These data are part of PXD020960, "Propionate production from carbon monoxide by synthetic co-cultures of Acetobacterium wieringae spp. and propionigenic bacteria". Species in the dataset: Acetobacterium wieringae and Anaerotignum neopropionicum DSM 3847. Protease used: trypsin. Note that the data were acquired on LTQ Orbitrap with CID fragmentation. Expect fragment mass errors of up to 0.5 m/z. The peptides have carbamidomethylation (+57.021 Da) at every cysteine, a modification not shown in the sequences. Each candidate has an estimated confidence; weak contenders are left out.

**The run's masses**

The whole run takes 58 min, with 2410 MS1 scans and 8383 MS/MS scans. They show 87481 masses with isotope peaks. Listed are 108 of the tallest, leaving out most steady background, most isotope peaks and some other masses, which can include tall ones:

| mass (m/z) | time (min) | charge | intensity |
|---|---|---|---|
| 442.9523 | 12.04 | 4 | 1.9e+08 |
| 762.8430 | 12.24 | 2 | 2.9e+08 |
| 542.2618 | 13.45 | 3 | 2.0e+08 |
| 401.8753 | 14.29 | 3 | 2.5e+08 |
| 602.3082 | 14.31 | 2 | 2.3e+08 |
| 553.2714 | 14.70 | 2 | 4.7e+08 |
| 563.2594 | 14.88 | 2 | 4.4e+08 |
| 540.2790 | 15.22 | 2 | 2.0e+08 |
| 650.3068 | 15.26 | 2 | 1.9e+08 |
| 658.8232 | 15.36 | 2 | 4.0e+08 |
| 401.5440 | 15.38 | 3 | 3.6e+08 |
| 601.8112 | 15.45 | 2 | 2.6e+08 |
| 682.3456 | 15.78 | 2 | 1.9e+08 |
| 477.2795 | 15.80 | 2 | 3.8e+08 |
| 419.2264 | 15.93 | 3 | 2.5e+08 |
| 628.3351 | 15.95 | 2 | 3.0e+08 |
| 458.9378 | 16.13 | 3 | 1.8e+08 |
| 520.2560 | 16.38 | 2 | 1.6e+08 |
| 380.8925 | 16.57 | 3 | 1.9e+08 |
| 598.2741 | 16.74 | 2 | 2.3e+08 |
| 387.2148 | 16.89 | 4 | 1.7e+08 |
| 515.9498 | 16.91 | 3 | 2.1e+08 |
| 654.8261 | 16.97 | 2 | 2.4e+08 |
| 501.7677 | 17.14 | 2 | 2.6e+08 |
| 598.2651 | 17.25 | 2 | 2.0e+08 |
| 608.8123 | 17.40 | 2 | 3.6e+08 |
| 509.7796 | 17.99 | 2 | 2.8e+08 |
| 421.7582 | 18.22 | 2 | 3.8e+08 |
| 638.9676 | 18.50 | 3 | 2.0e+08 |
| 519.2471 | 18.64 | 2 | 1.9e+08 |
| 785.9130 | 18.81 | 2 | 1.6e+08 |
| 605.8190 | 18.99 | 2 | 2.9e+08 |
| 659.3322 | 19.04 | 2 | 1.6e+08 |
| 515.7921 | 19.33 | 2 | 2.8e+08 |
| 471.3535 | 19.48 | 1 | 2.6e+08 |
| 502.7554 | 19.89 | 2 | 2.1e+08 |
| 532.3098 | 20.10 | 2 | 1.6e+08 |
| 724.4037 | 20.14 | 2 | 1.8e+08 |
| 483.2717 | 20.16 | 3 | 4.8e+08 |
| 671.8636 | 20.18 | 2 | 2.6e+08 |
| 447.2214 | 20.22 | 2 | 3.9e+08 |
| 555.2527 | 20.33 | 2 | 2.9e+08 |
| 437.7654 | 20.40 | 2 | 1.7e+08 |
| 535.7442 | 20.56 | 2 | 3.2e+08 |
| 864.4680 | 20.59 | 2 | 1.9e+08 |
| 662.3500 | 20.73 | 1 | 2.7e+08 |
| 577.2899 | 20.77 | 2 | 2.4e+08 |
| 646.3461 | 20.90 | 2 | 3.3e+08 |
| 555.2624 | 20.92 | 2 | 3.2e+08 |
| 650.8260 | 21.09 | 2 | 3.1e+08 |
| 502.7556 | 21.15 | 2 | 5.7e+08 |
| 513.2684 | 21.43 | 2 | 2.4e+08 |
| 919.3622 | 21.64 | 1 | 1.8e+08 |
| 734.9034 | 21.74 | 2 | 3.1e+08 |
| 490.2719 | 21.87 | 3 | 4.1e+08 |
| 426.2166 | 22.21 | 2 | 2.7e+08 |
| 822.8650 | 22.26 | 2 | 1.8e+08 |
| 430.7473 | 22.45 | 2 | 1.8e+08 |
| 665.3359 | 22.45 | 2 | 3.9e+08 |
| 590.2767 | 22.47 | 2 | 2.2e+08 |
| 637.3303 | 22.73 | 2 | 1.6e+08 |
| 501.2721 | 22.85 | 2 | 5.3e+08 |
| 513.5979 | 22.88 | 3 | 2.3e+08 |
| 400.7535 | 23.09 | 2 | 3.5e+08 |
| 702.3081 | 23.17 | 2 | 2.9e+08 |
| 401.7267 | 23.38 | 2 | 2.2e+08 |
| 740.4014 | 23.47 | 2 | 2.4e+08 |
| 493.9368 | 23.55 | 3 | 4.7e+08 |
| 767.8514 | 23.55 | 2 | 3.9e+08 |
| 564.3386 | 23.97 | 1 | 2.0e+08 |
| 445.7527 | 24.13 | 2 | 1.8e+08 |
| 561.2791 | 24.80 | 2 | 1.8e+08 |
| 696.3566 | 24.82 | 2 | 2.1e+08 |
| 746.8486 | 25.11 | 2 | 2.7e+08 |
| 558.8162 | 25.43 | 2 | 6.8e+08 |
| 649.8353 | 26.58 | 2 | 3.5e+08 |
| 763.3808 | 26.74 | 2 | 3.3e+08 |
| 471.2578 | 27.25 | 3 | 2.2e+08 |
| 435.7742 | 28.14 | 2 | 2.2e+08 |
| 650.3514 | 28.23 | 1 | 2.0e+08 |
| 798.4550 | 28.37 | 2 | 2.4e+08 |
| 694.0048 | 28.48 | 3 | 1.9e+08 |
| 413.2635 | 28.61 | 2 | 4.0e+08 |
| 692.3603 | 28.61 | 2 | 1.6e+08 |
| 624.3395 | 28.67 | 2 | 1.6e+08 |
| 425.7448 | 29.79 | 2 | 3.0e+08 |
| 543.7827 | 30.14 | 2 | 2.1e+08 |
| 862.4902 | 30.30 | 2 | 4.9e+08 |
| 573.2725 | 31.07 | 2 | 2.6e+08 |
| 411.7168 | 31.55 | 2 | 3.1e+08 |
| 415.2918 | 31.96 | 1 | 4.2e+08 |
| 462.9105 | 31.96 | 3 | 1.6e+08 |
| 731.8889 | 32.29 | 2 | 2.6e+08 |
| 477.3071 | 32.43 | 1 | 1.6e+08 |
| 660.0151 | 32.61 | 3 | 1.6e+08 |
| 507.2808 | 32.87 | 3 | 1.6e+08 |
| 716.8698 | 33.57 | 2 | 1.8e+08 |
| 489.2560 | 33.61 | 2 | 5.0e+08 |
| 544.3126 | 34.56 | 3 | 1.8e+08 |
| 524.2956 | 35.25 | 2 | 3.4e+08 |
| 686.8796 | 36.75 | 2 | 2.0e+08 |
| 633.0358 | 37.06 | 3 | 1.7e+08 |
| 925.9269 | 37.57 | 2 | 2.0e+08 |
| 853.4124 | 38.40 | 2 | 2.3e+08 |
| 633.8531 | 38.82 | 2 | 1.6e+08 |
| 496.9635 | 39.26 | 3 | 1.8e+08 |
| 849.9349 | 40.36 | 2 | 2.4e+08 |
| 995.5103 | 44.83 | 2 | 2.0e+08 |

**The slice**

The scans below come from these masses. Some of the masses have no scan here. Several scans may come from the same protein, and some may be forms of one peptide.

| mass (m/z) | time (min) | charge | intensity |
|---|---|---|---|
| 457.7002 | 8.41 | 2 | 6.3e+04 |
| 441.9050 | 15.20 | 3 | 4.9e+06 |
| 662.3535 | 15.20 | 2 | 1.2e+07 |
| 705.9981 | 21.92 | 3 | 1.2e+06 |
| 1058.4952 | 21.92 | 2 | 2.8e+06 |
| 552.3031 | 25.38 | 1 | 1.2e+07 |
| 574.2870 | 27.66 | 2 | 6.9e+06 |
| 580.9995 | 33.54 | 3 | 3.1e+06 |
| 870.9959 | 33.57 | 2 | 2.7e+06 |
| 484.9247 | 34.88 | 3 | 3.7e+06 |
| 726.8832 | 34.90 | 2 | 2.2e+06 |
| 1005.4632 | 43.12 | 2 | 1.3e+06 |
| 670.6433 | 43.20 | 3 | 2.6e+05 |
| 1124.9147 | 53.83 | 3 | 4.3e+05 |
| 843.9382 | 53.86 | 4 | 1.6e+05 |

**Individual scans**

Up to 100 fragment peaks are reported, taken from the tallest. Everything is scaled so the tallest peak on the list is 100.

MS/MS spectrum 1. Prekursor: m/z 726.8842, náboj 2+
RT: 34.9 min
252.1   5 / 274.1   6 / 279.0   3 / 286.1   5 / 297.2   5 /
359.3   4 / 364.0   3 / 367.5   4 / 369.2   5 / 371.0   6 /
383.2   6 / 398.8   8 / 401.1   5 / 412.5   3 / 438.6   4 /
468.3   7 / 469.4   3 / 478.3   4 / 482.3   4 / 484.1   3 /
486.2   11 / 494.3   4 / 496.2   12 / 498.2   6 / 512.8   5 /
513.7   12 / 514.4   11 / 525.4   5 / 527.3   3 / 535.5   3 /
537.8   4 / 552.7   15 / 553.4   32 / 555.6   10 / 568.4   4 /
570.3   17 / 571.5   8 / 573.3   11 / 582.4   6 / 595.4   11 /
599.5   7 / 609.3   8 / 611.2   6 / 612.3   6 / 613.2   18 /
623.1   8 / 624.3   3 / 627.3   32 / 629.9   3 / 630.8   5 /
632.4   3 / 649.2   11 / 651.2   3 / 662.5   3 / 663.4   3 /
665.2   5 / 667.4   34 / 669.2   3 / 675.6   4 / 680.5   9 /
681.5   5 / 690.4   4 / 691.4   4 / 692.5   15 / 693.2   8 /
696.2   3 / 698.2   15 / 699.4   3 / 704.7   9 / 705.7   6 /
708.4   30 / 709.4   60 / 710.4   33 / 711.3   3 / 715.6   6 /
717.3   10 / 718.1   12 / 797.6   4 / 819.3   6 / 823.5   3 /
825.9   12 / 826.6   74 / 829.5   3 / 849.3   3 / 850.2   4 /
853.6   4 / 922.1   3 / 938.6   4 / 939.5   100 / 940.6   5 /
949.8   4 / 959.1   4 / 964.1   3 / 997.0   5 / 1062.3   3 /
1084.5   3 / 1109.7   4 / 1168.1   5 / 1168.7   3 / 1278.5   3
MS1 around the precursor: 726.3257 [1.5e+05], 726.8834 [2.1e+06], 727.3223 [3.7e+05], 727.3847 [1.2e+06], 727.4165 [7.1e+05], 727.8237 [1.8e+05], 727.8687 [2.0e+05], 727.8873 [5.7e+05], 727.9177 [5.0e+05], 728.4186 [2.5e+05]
Best hit: DLDGIIVPGGFGHR
How sure: 99%
Protein: CTP synthase (pyrG, A0A1F2PN26)
Peak identities: 369.2 (y3); 383.2 (b4-H2O); 401.1 (b4); 486.2 (a5); 496.2 (b5-H2O); 498.2 (y4-H2O); 514.4 (b5); 555.6 (y11^2); 573.3 (y5); 599.5 (a6); 609.3 (b6-H2O); 613.2 (y12^2 or y6-NH3); 627.3 (b6); 708.4 (b7-H2O); 718.1 (p-H2O^2); 823.5 (b8); 826.6 (y8); 939.5 (y9); 940.6 (y9 13C); 1084.5 (b11); 1109.7 (y11)

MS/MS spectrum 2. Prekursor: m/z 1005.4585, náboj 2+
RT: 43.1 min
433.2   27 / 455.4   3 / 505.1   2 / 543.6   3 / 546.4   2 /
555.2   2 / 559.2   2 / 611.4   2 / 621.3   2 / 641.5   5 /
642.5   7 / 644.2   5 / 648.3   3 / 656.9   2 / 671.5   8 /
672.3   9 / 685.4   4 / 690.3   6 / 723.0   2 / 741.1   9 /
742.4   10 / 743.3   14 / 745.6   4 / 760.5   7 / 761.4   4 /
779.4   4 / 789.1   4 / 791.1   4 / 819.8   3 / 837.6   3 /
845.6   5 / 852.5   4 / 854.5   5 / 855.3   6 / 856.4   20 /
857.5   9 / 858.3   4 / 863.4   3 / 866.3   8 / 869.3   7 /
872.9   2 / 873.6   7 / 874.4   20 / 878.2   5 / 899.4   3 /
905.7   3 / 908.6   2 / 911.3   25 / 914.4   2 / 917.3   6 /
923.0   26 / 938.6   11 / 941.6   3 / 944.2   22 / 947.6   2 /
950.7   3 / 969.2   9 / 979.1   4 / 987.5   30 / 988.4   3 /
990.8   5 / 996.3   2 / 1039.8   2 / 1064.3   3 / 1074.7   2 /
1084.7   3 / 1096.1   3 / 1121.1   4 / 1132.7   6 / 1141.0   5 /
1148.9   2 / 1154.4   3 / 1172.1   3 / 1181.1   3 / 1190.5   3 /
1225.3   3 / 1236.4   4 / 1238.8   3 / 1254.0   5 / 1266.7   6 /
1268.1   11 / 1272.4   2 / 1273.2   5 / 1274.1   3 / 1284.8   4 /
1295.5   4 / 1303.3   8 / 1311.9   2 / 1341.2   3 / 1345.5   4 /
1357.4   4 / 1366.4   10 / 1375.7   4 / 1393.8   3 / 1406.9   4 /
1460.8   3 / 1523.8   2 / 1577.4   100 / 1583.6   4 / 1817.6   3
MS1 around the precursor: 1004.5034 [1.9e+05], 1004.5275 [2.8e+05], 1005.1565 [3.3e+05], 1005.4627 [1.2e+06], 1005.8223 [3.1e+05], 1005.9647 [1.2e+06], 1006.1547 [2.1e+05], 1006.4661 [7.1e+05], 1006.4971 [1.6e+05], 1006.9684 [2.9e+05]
Best hit: DYLITDDEM(ox)HTNIPGIF
How sure: 95%
Protein: Thioredoxin reductase (trxB, A0ABY6HH66)
Peak identities: 433.2 (y4); 546.4 (y5); 743.3 (y7-H2O); 866.3 (y15^2 or b15^2); 923.0 (b16^2); 1577.4 (b13)

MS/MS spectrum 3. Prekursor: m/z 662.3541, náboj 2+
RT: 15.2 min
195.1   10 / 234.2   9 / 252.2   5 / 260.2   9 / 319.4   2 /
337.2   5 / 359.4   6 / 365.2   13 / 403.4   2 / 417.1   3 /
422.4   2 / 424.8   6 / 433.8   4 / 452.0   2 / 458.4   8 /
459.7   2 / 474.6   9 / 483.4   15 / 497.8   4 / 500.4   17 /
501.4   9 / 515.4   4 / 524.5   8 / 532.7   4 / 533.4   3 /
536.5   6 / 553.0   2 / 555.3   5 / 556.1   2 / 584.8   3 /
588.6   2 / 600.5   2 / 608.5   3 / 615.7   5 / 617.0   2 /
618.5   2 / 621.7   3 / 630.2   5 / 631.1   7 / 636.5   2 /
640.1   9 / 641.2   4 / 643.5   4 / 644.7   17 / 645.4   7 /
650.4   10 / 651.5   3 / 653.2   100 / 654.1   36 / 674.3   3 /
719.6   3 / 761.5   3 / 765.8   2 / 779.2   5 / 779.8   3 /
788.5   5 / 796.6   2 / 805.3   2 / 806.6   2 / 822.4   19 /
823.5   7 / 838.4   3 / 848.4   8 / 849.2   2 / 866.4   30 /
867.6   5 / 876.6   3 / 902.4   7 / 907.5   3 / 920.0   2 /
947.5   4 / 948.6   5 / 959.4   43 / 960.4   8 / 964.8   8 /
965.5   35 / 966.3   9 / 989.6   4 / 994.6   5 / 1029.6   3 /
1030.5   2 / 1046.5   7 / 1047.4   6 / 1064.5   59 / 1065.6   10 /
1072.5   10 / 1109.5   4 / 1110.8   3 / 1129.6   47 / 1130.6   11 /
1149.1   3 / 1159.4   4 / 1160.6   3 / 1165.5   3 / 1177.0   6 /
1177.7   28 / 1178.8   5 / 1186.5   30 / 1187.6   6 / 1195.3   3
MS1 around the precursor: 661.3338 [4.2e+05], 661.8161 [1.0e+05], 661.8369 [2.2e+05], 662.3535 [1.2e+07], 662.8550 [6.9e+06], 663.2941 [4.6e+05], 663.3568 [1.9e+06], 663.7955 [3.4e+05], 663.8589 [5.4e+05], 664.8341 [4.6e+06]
Best hit: HGGIGNNSEVVIK
How sure: 99%
Protein: CTP synthase (pyrG, A0A1F2PN26)
Peak identities: 195.1 (b2); 234.2 (b3-H2O); 252.2 (b3); 260.2 (y2); 337.2 (a4); 365.2 (b4); 458.4 (y4); 483.4 (b10^2); 650.4 (b7); 651.5 (b7 13C); 653.2 (p-H2O^2); 674.3 (y6); 788.5 (y7); 848.4 (b9-H2O); 866.4 (b9); 867.6 (b9 13C); 902.4 (y8); 947.5 (b10-H2O); 959.4 (y9); 960.4 (y9 13C); 965.5 (b10); 966.3 (b10 13C); 1046.5 (b11-H2O); 1064.5 (b11); 1065.6 (b11 13C); 1072.5 (y10); 1129.6 (y11); 1130.6 (y11 13C); 1177.7 (b12); 1178.8 (b12 13C); 1186.5 (y12); 1187.6 (y12 13C)

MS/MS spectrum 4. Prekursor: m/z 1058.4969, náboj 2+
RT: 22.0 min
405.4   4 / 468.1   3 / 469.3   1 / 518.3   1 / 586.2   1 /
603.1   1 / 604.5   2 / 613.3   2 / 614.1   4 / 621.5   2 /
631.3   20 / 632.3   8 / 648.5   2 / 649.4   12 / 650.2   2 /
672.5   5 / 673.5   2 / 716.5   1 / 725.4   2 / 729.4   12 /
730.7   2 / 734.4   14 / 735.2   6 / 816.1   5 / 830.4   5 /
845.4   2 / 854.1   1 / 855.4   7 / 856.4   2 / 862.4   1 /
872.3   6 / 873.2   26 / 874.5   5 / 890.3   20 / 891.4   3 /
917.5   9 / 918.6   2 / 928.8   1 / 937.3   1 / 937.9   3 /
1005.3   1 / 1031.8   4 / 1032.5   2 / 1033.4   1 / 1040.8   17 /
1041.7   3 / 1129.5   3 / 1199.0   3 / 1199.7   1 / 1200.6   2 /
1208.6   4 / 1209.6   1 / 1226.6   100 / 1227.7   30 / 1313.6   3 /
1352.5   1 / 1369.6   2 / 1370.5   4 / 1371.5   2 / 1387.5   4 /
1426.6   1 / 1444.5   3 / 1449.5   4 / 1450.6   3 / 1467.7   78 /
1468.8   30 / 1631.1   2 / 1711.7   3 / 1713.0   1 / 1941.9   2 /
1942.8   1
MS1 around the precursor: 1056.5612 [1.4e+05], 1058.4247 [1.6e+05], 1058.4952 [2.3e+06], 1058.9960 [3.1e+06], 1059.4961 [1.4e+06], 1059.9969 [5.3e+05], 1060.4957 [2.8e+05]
Best hit: EIENYPGSPPDSTGPGLTER
How sure: 99%
Protein: Thioredoxin reductase (trxB, A0ABY6HH66)
Peak identities: 405.4 (y3); 468.1 (b4-H2O); 518.3 (y4); 614.1 (y12^2); 621.5 (a5); 631.3 (b5-H2O); 649.4 (b5); 650.2 (b5 13C); 672.5 (y6); 673.5 (y6 13C); 725.4 (y15-H2O^2); 729.4 (y7); 734.4 (y15^2); 816.1 (y16^2); 830.4 (y8); 872.3 (b8-H2O); 873.2 (b8-NH3 or y17^2); 890.3 (b8); 891.4 (b8 13C); 917.5 (y9); 918.6 (y9 13C); 1032.5 (y10); 1033.4 (y10 13C); 1129.5 (y11); 1208.6 (y12-H2O); 1226.6 (y12); 1227.7 (y12 13C); 1313.6 (y13); 1369.6 (b13-H2O); 1387.5 (b13); 1444.5 (b14); 1467.7 (y15); 1468.8 (y15 13C); 1711.7 (b17); 1941.9 (b19); 1942.8 (b19 13C)

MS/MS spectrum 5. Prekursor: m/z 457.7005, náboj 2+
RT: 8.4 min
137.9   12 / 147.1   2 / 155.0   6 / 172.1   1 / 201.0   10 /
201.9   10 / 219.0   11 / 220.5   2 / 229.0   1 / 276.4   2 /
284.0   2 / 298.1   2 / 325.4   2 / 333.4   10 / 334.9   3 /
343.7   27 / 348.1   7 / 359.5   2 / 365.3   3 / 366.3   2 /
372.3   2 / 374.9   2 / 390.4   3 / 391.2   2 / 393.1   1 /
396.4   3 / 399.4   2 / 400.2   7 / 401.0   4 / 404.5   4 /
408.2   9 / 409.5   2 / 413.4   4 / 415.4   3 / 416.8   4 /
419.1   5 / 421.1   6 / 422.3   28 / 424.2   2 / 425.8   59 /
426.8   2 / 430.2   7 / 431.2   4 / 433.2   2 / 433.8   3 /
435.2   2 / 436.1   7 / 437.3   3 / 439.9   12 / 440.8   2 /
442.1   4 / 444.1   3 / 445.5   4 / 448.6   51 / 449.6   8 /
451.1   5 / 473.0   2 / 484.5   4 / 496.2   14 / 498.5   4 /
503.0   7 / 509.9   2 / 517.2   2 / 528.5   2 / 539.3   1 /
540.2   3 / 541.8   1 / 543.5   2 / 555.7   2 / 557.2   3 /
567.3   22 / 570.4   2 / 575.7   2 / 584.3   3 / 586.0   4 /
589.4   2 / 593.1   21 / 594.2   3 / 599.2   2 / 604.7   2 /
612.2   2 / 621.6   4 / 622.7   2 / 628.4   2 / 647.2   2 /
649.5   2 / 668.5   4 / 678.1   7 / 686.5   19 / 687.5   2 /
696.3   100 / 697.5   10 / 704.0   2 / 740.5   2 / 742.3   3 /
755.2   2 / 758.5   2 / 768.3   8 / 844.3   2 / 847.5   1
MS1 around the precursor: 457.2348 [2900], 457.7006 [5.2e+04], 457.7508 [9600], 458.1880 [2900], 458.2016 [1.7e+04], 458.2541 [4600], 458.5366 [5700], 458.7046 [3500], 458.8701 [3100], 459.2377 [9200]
Best hit: AM(ox)EAYGEK
How sure: 99%
Protein: CTP synthase (pyrG, A0A1F2PN26)
Peak identities: 201.0 (b2-H2O); 219.0 (b2); 333.4 (y3); 348.1 (b3); 391.2 (a4); 419.1 (b4); 422.3 (y7^2); 448.6 (p-H2O^2); 496.2 (y4); 567.3 (y5); 696.3 (y6); 697.5 (y6 13C); 768.3 (b7)

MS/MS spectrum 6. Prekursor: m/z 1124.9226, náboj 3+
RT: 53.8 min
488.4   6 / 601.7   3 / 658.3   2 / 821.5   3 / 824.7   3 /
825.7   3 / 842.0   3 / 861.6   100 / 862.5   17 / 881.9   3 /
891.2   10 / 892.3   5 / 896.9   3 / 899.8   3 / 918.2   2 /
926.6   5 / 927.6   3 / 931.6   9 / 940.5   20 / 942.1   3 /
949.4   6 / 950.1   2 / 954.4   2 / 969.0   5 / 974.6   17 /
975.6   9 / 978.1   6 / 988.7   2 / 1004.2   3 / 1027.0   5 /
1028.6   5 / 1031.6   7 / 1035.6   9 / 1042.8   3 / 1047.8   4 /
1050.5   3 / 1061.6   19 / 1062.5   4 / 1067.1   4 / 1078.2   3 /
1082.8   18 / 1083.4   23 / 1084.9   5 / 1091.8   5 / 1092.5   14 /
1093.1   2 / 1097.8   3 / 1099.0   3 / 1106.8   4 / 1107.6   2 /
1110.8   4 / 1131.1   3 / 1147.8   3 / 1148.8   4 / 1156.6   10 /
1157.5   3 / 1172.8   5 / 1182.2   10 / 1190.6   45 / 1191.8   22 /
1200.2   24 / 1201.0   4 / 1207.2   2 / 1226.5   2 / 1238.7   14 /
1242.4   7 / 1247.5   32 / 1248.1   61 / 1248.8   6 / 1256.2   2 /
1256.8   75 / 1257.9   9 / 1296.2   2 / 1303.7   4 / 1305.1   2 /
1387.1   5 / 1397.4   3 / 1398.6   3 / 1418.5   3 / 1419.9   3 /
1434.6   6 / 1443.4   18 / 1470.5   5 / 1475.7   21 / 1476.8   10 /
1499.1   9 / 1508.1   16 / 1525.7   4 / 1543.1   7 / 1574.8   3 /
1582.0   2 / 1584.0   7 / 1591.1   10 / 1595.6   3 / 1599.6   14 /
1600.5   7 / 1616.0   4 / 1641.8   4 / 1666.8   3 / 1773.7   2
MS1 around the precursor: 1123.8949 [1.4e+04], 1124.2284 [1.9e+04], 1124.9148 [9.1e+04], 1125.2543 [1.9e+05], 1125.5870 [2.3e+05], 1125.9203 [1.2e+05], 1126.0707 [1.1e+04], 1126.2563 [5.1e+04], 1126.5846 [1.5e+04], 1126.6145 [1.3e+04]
Best hit: VTEYSHPDVVITEIGGTVGDIESLPYLEAIR
How sure: 90%
Protein: CTP synthase (pyrG, A0A1F2PN26)
Peak identities: 861.6 (y7); 862.5 (y7 13C); 891.2 (b17-H2O^2); 940.5 (b18-H2O^2); 949.4 (b18^2); 974.6 (y8); 975.6 (y8 13C); 978.1 (b19^2); 1028.6 (b9); 1035.6 (b20^2); 1061.6 (y9); 1062.5 (y9 13C); 1067.1 (y20^2); 1156.6 (b22^2); 1190.6 (y10); 1191.8 (y10 13C); 1200.2 (b23^2); 1247.5 (b24-H2O^2); 1256.8 (b24^2); 1303.7 (y11); 1443.4 (b27^2); 1475.7 (y13); 1476.8 (y13 13C); 1508.1 (b28^2); 1574.8 (y14); 1591.1 (b30-H2O^2); 1599.6 (b30^2)

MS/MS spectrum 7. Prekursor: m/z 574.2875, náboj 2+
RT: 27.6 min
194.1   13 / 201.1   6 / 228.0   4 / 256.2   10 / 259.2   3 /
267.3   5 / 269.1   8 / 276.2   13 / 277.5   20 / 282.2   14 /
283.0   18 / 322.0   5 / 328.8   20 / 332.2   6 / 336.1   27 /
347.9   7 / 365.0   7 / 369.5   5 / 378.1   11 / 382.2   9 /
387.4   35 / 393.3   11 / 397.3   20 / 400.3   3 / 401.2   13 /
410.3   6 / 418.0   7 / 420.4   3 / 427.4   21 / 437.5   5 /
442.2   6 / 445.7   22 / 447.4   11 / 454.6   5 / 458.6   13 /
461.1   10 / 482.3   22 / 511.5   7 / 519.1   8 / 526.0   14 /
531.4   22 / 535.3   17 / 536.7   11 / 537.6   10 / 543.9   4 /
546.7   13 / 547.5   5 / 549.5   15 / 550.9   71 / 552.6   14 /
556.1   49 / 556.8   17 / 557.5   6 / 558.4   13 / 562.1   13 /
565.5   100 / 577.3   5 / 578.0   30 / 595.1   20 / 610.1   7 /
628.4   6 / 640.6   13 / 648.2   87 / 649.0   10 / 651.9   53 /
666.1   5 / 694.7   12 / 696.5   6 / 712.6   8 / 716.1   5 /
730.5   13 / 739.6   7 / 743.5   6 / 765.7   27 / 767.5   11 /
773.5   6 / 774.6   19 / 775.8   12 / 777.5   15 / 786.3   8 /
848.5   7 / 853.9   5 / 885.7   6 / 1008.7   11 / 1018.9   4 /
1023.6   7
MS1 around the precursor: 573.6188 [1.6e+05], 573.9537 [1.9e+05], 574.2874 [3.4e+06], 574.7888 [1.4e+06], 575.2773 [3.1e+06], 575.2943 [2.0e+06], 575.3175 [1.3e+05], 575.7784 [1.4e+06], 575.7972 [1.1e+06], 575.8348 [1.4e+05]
Best hit: EGLAELVCEK
How sure: 99%
Protein: CTP synthase (pyrG, A0A1F2PN26)
Peak identities: 259.2 (y2-NH3); 276.2 (y2); 282.2 (b3-H2O); 482.3 (b5-H2O); 535.3 (y4); 565.5 (p-H2O^2); 648.2 (y5); 712.6 (b7); 777.5 (y6); 848.5 (y7)

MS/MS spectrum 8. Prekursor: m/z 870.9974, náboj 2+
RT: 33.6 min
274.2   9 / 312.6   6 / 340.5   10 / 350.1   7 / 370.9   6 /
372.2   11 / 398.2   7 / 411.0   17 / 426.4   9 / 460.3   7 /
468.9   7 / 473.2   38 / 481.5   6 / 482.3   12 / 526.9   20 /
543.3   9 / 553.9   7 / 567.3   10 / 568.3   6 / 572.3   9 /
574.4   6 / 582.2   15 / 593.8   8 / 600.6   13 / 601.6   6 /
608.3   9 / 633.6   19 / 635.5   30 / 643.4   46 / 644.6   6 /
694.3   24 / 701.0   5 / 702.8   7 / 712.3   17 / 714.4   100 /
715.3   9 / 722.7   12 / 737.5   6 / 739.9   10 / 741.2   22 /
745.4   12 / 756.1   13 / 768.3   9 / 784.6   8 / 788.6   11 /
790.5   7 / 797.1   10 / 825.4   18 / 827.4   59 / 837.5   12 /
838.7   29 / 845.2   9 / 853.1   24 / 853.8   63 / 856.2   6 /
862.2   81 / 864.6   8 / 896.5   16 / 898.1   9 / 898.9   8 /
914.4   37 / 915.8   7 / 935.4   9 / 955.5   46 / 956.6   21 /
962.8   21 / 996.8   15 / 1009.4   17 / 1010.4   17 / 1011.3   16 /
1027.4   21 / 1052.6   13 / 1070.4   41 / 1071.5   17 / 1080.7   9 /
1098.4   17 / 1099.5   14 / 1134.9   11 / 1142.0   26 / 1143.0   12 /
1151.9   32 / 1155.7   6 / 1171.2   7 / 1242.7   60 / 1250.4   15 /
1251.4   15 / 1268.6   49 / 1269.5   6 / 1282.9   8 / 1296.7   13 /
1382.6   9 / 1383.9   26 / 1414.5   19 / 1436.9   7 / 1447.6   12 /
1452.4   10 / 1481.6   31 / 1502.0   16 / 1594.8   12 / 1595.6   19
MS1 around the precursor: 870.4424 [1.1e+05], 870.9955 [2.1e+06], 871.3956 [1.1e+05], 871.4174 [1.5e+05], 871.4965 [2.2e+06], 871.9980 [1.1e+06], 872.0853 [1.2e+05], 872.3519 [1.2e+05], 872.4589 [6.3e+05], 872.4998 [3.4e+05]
Best hit: QVVTATADGAIAAVNVIK
How sure: 99%
Protein: Thioredoxin reductase (trxB, A0ABY6HH66)
Peak identities: 411.0 (b4-NH3); 473.2 (y4); 482.3 (b5-NH3); 572.3 (y5); 582.2 (b6-H2O); 643.4 (y6); 714.4 (y7); 715.3 (y7 13C); 768.3 (b8-H2O); 825.4 (b9-H2O); 827.4 (y8); 862.2 (p-H2O^2); 896.5 (b10-H2O); 914.4 (b10); 955.5 (y10); 956.6 (y10 13C); 1009.4 (b11-H2O); 1010.4 (b11-NH3); 1027.4 (b11); 1052.6 (y11-H2O); 1070.4 (y11); 1071.5 (y11 13C); 1098.4 (b12); 1099.5 (b12 13C); 1242.7 (y13); 1268.6 (b14); 1269.5 (b14 13C); 1296.7 (y14-NH3); 1382.6 (b15); 1481.6 (b16); 1594.8 (b17)

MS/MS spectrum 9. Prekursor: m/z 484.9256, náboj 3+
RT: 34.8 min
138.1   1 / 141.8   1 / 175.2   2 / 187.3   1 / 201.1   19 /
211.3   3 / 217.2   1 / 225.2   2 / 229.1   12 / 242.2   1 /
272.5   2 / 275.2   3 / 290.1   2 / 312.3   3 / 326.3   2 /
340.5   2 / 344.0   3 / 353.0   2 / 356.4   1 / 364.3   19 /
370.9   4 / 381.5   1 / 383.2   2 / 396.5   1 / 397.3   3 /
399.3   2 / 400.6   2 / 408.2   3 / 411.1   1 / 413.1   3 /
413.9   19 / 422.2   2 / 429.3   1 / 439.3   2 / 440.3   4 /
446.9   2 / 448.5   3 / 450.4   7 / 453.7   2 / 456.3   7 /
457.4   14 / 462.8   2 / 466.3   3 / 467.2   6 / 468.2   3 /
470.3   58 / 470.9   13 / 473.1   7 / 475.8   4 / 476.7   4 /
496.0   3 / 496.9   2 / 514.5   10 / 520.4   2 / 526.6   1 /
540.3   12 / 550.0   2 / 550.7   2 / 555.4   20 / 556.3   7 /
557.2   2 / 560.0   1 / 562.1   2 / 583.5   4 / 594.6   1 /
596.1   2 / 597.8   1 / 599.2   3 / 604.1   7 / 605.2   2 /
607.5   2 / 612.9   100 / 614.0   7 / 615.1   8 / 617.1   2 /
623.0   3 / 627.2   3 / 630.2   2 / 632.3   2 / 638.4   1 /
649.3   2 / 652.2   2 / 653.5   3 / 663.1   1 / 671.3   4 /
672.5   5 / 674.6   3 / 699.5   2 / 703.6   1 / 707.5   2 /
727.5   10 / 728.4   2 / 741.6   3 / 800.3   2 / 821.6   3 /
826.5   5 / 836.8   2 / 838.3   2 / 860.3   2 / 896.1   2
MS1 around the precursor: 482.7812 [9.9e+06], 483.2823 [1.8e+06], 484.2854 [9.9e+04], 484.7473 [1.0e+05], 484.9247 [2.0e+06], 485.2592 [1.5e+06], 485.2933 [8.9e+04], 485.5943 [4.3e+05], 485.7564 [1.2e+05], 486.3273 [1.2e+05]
Best hit: DLDGIIVPGGFGHR
How sure: 99%
Protein: CTP synthase (pyrG, A0A1F2PN26)
Peak identities: 201.1 (a2 or b4^2); 211.3 (b2-H2O); 229.1 (b2); 312.3 (y2); 413.9 (y8^2); 470.3 (y9^2); 514.5 (b5); 555.4 (y11^2 or y5-H2O); 612.9 (y12^2); 727.5 (y7); 728.4 (y7 13C); 826.5 (y8)

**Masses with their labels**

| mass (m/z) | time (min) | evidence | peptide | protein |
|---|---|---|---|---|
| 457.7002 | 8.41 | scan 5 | AM(ox)EAYGEK | pyrG |
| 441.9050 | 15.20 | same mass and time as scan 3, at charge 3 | HGGIGNNSEVVIK | pyrG |
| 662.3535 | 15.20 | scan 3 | HGGIGNNSEVVIK | pyrG |
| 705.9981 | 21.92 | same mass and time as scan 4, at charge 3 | EIENYPGSPPDSTGPGLTER | trxB |
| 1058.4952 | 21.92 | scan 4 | EIENYPGSPPDSTGPGLTER | trxB |
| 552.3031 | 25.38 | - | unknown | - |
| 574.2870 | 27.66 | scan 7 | EGLAELVCEK | pyrG |
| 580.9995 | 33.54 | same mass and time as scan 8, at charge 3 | QVVTATADGAIAAVNVIK | trxB |
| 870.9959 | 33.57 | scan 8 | QVVTATADGAIAAVNVIK | trxB |
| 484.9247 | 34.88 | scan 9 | DLDGIIVPGGFGHR | pyrG |
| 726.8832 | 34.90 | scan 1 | DLDGIIVPGGFGHR | pyrG |
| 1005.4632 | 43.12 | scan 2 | DYLITDDEM(ox)HTNIPGIF | trxB |
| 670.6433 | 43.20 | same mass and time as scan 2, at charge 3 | DYLITDDEM(ox)HTNIPGIF | trxB |
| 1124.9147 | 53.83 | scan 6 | VTEYSHPDVVITEIGGTVGDIESLPYLEAIR | pyrG |
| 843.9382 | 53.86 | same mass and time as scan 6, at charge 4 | VTEYSHPDVVITEIGGTVGDIESLPYLEAIR | pyrG |

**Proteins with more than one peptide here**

- Scans 1, 3, 5, 6, 7 and 9: 5 peptides of CTP synthase (pyrG, A0A1F2PN26). These scans cover residues 130-160, 256-265, 316-328, 346-359 and 447-454 of its 534 residues.
- Scans 2, 4 and 8: 3 peptides of Thioredoxin reductase (trxB, A0ABY6HH66). These scans cover residues 45-64, 254-270 and 282-299 of its 305 residues.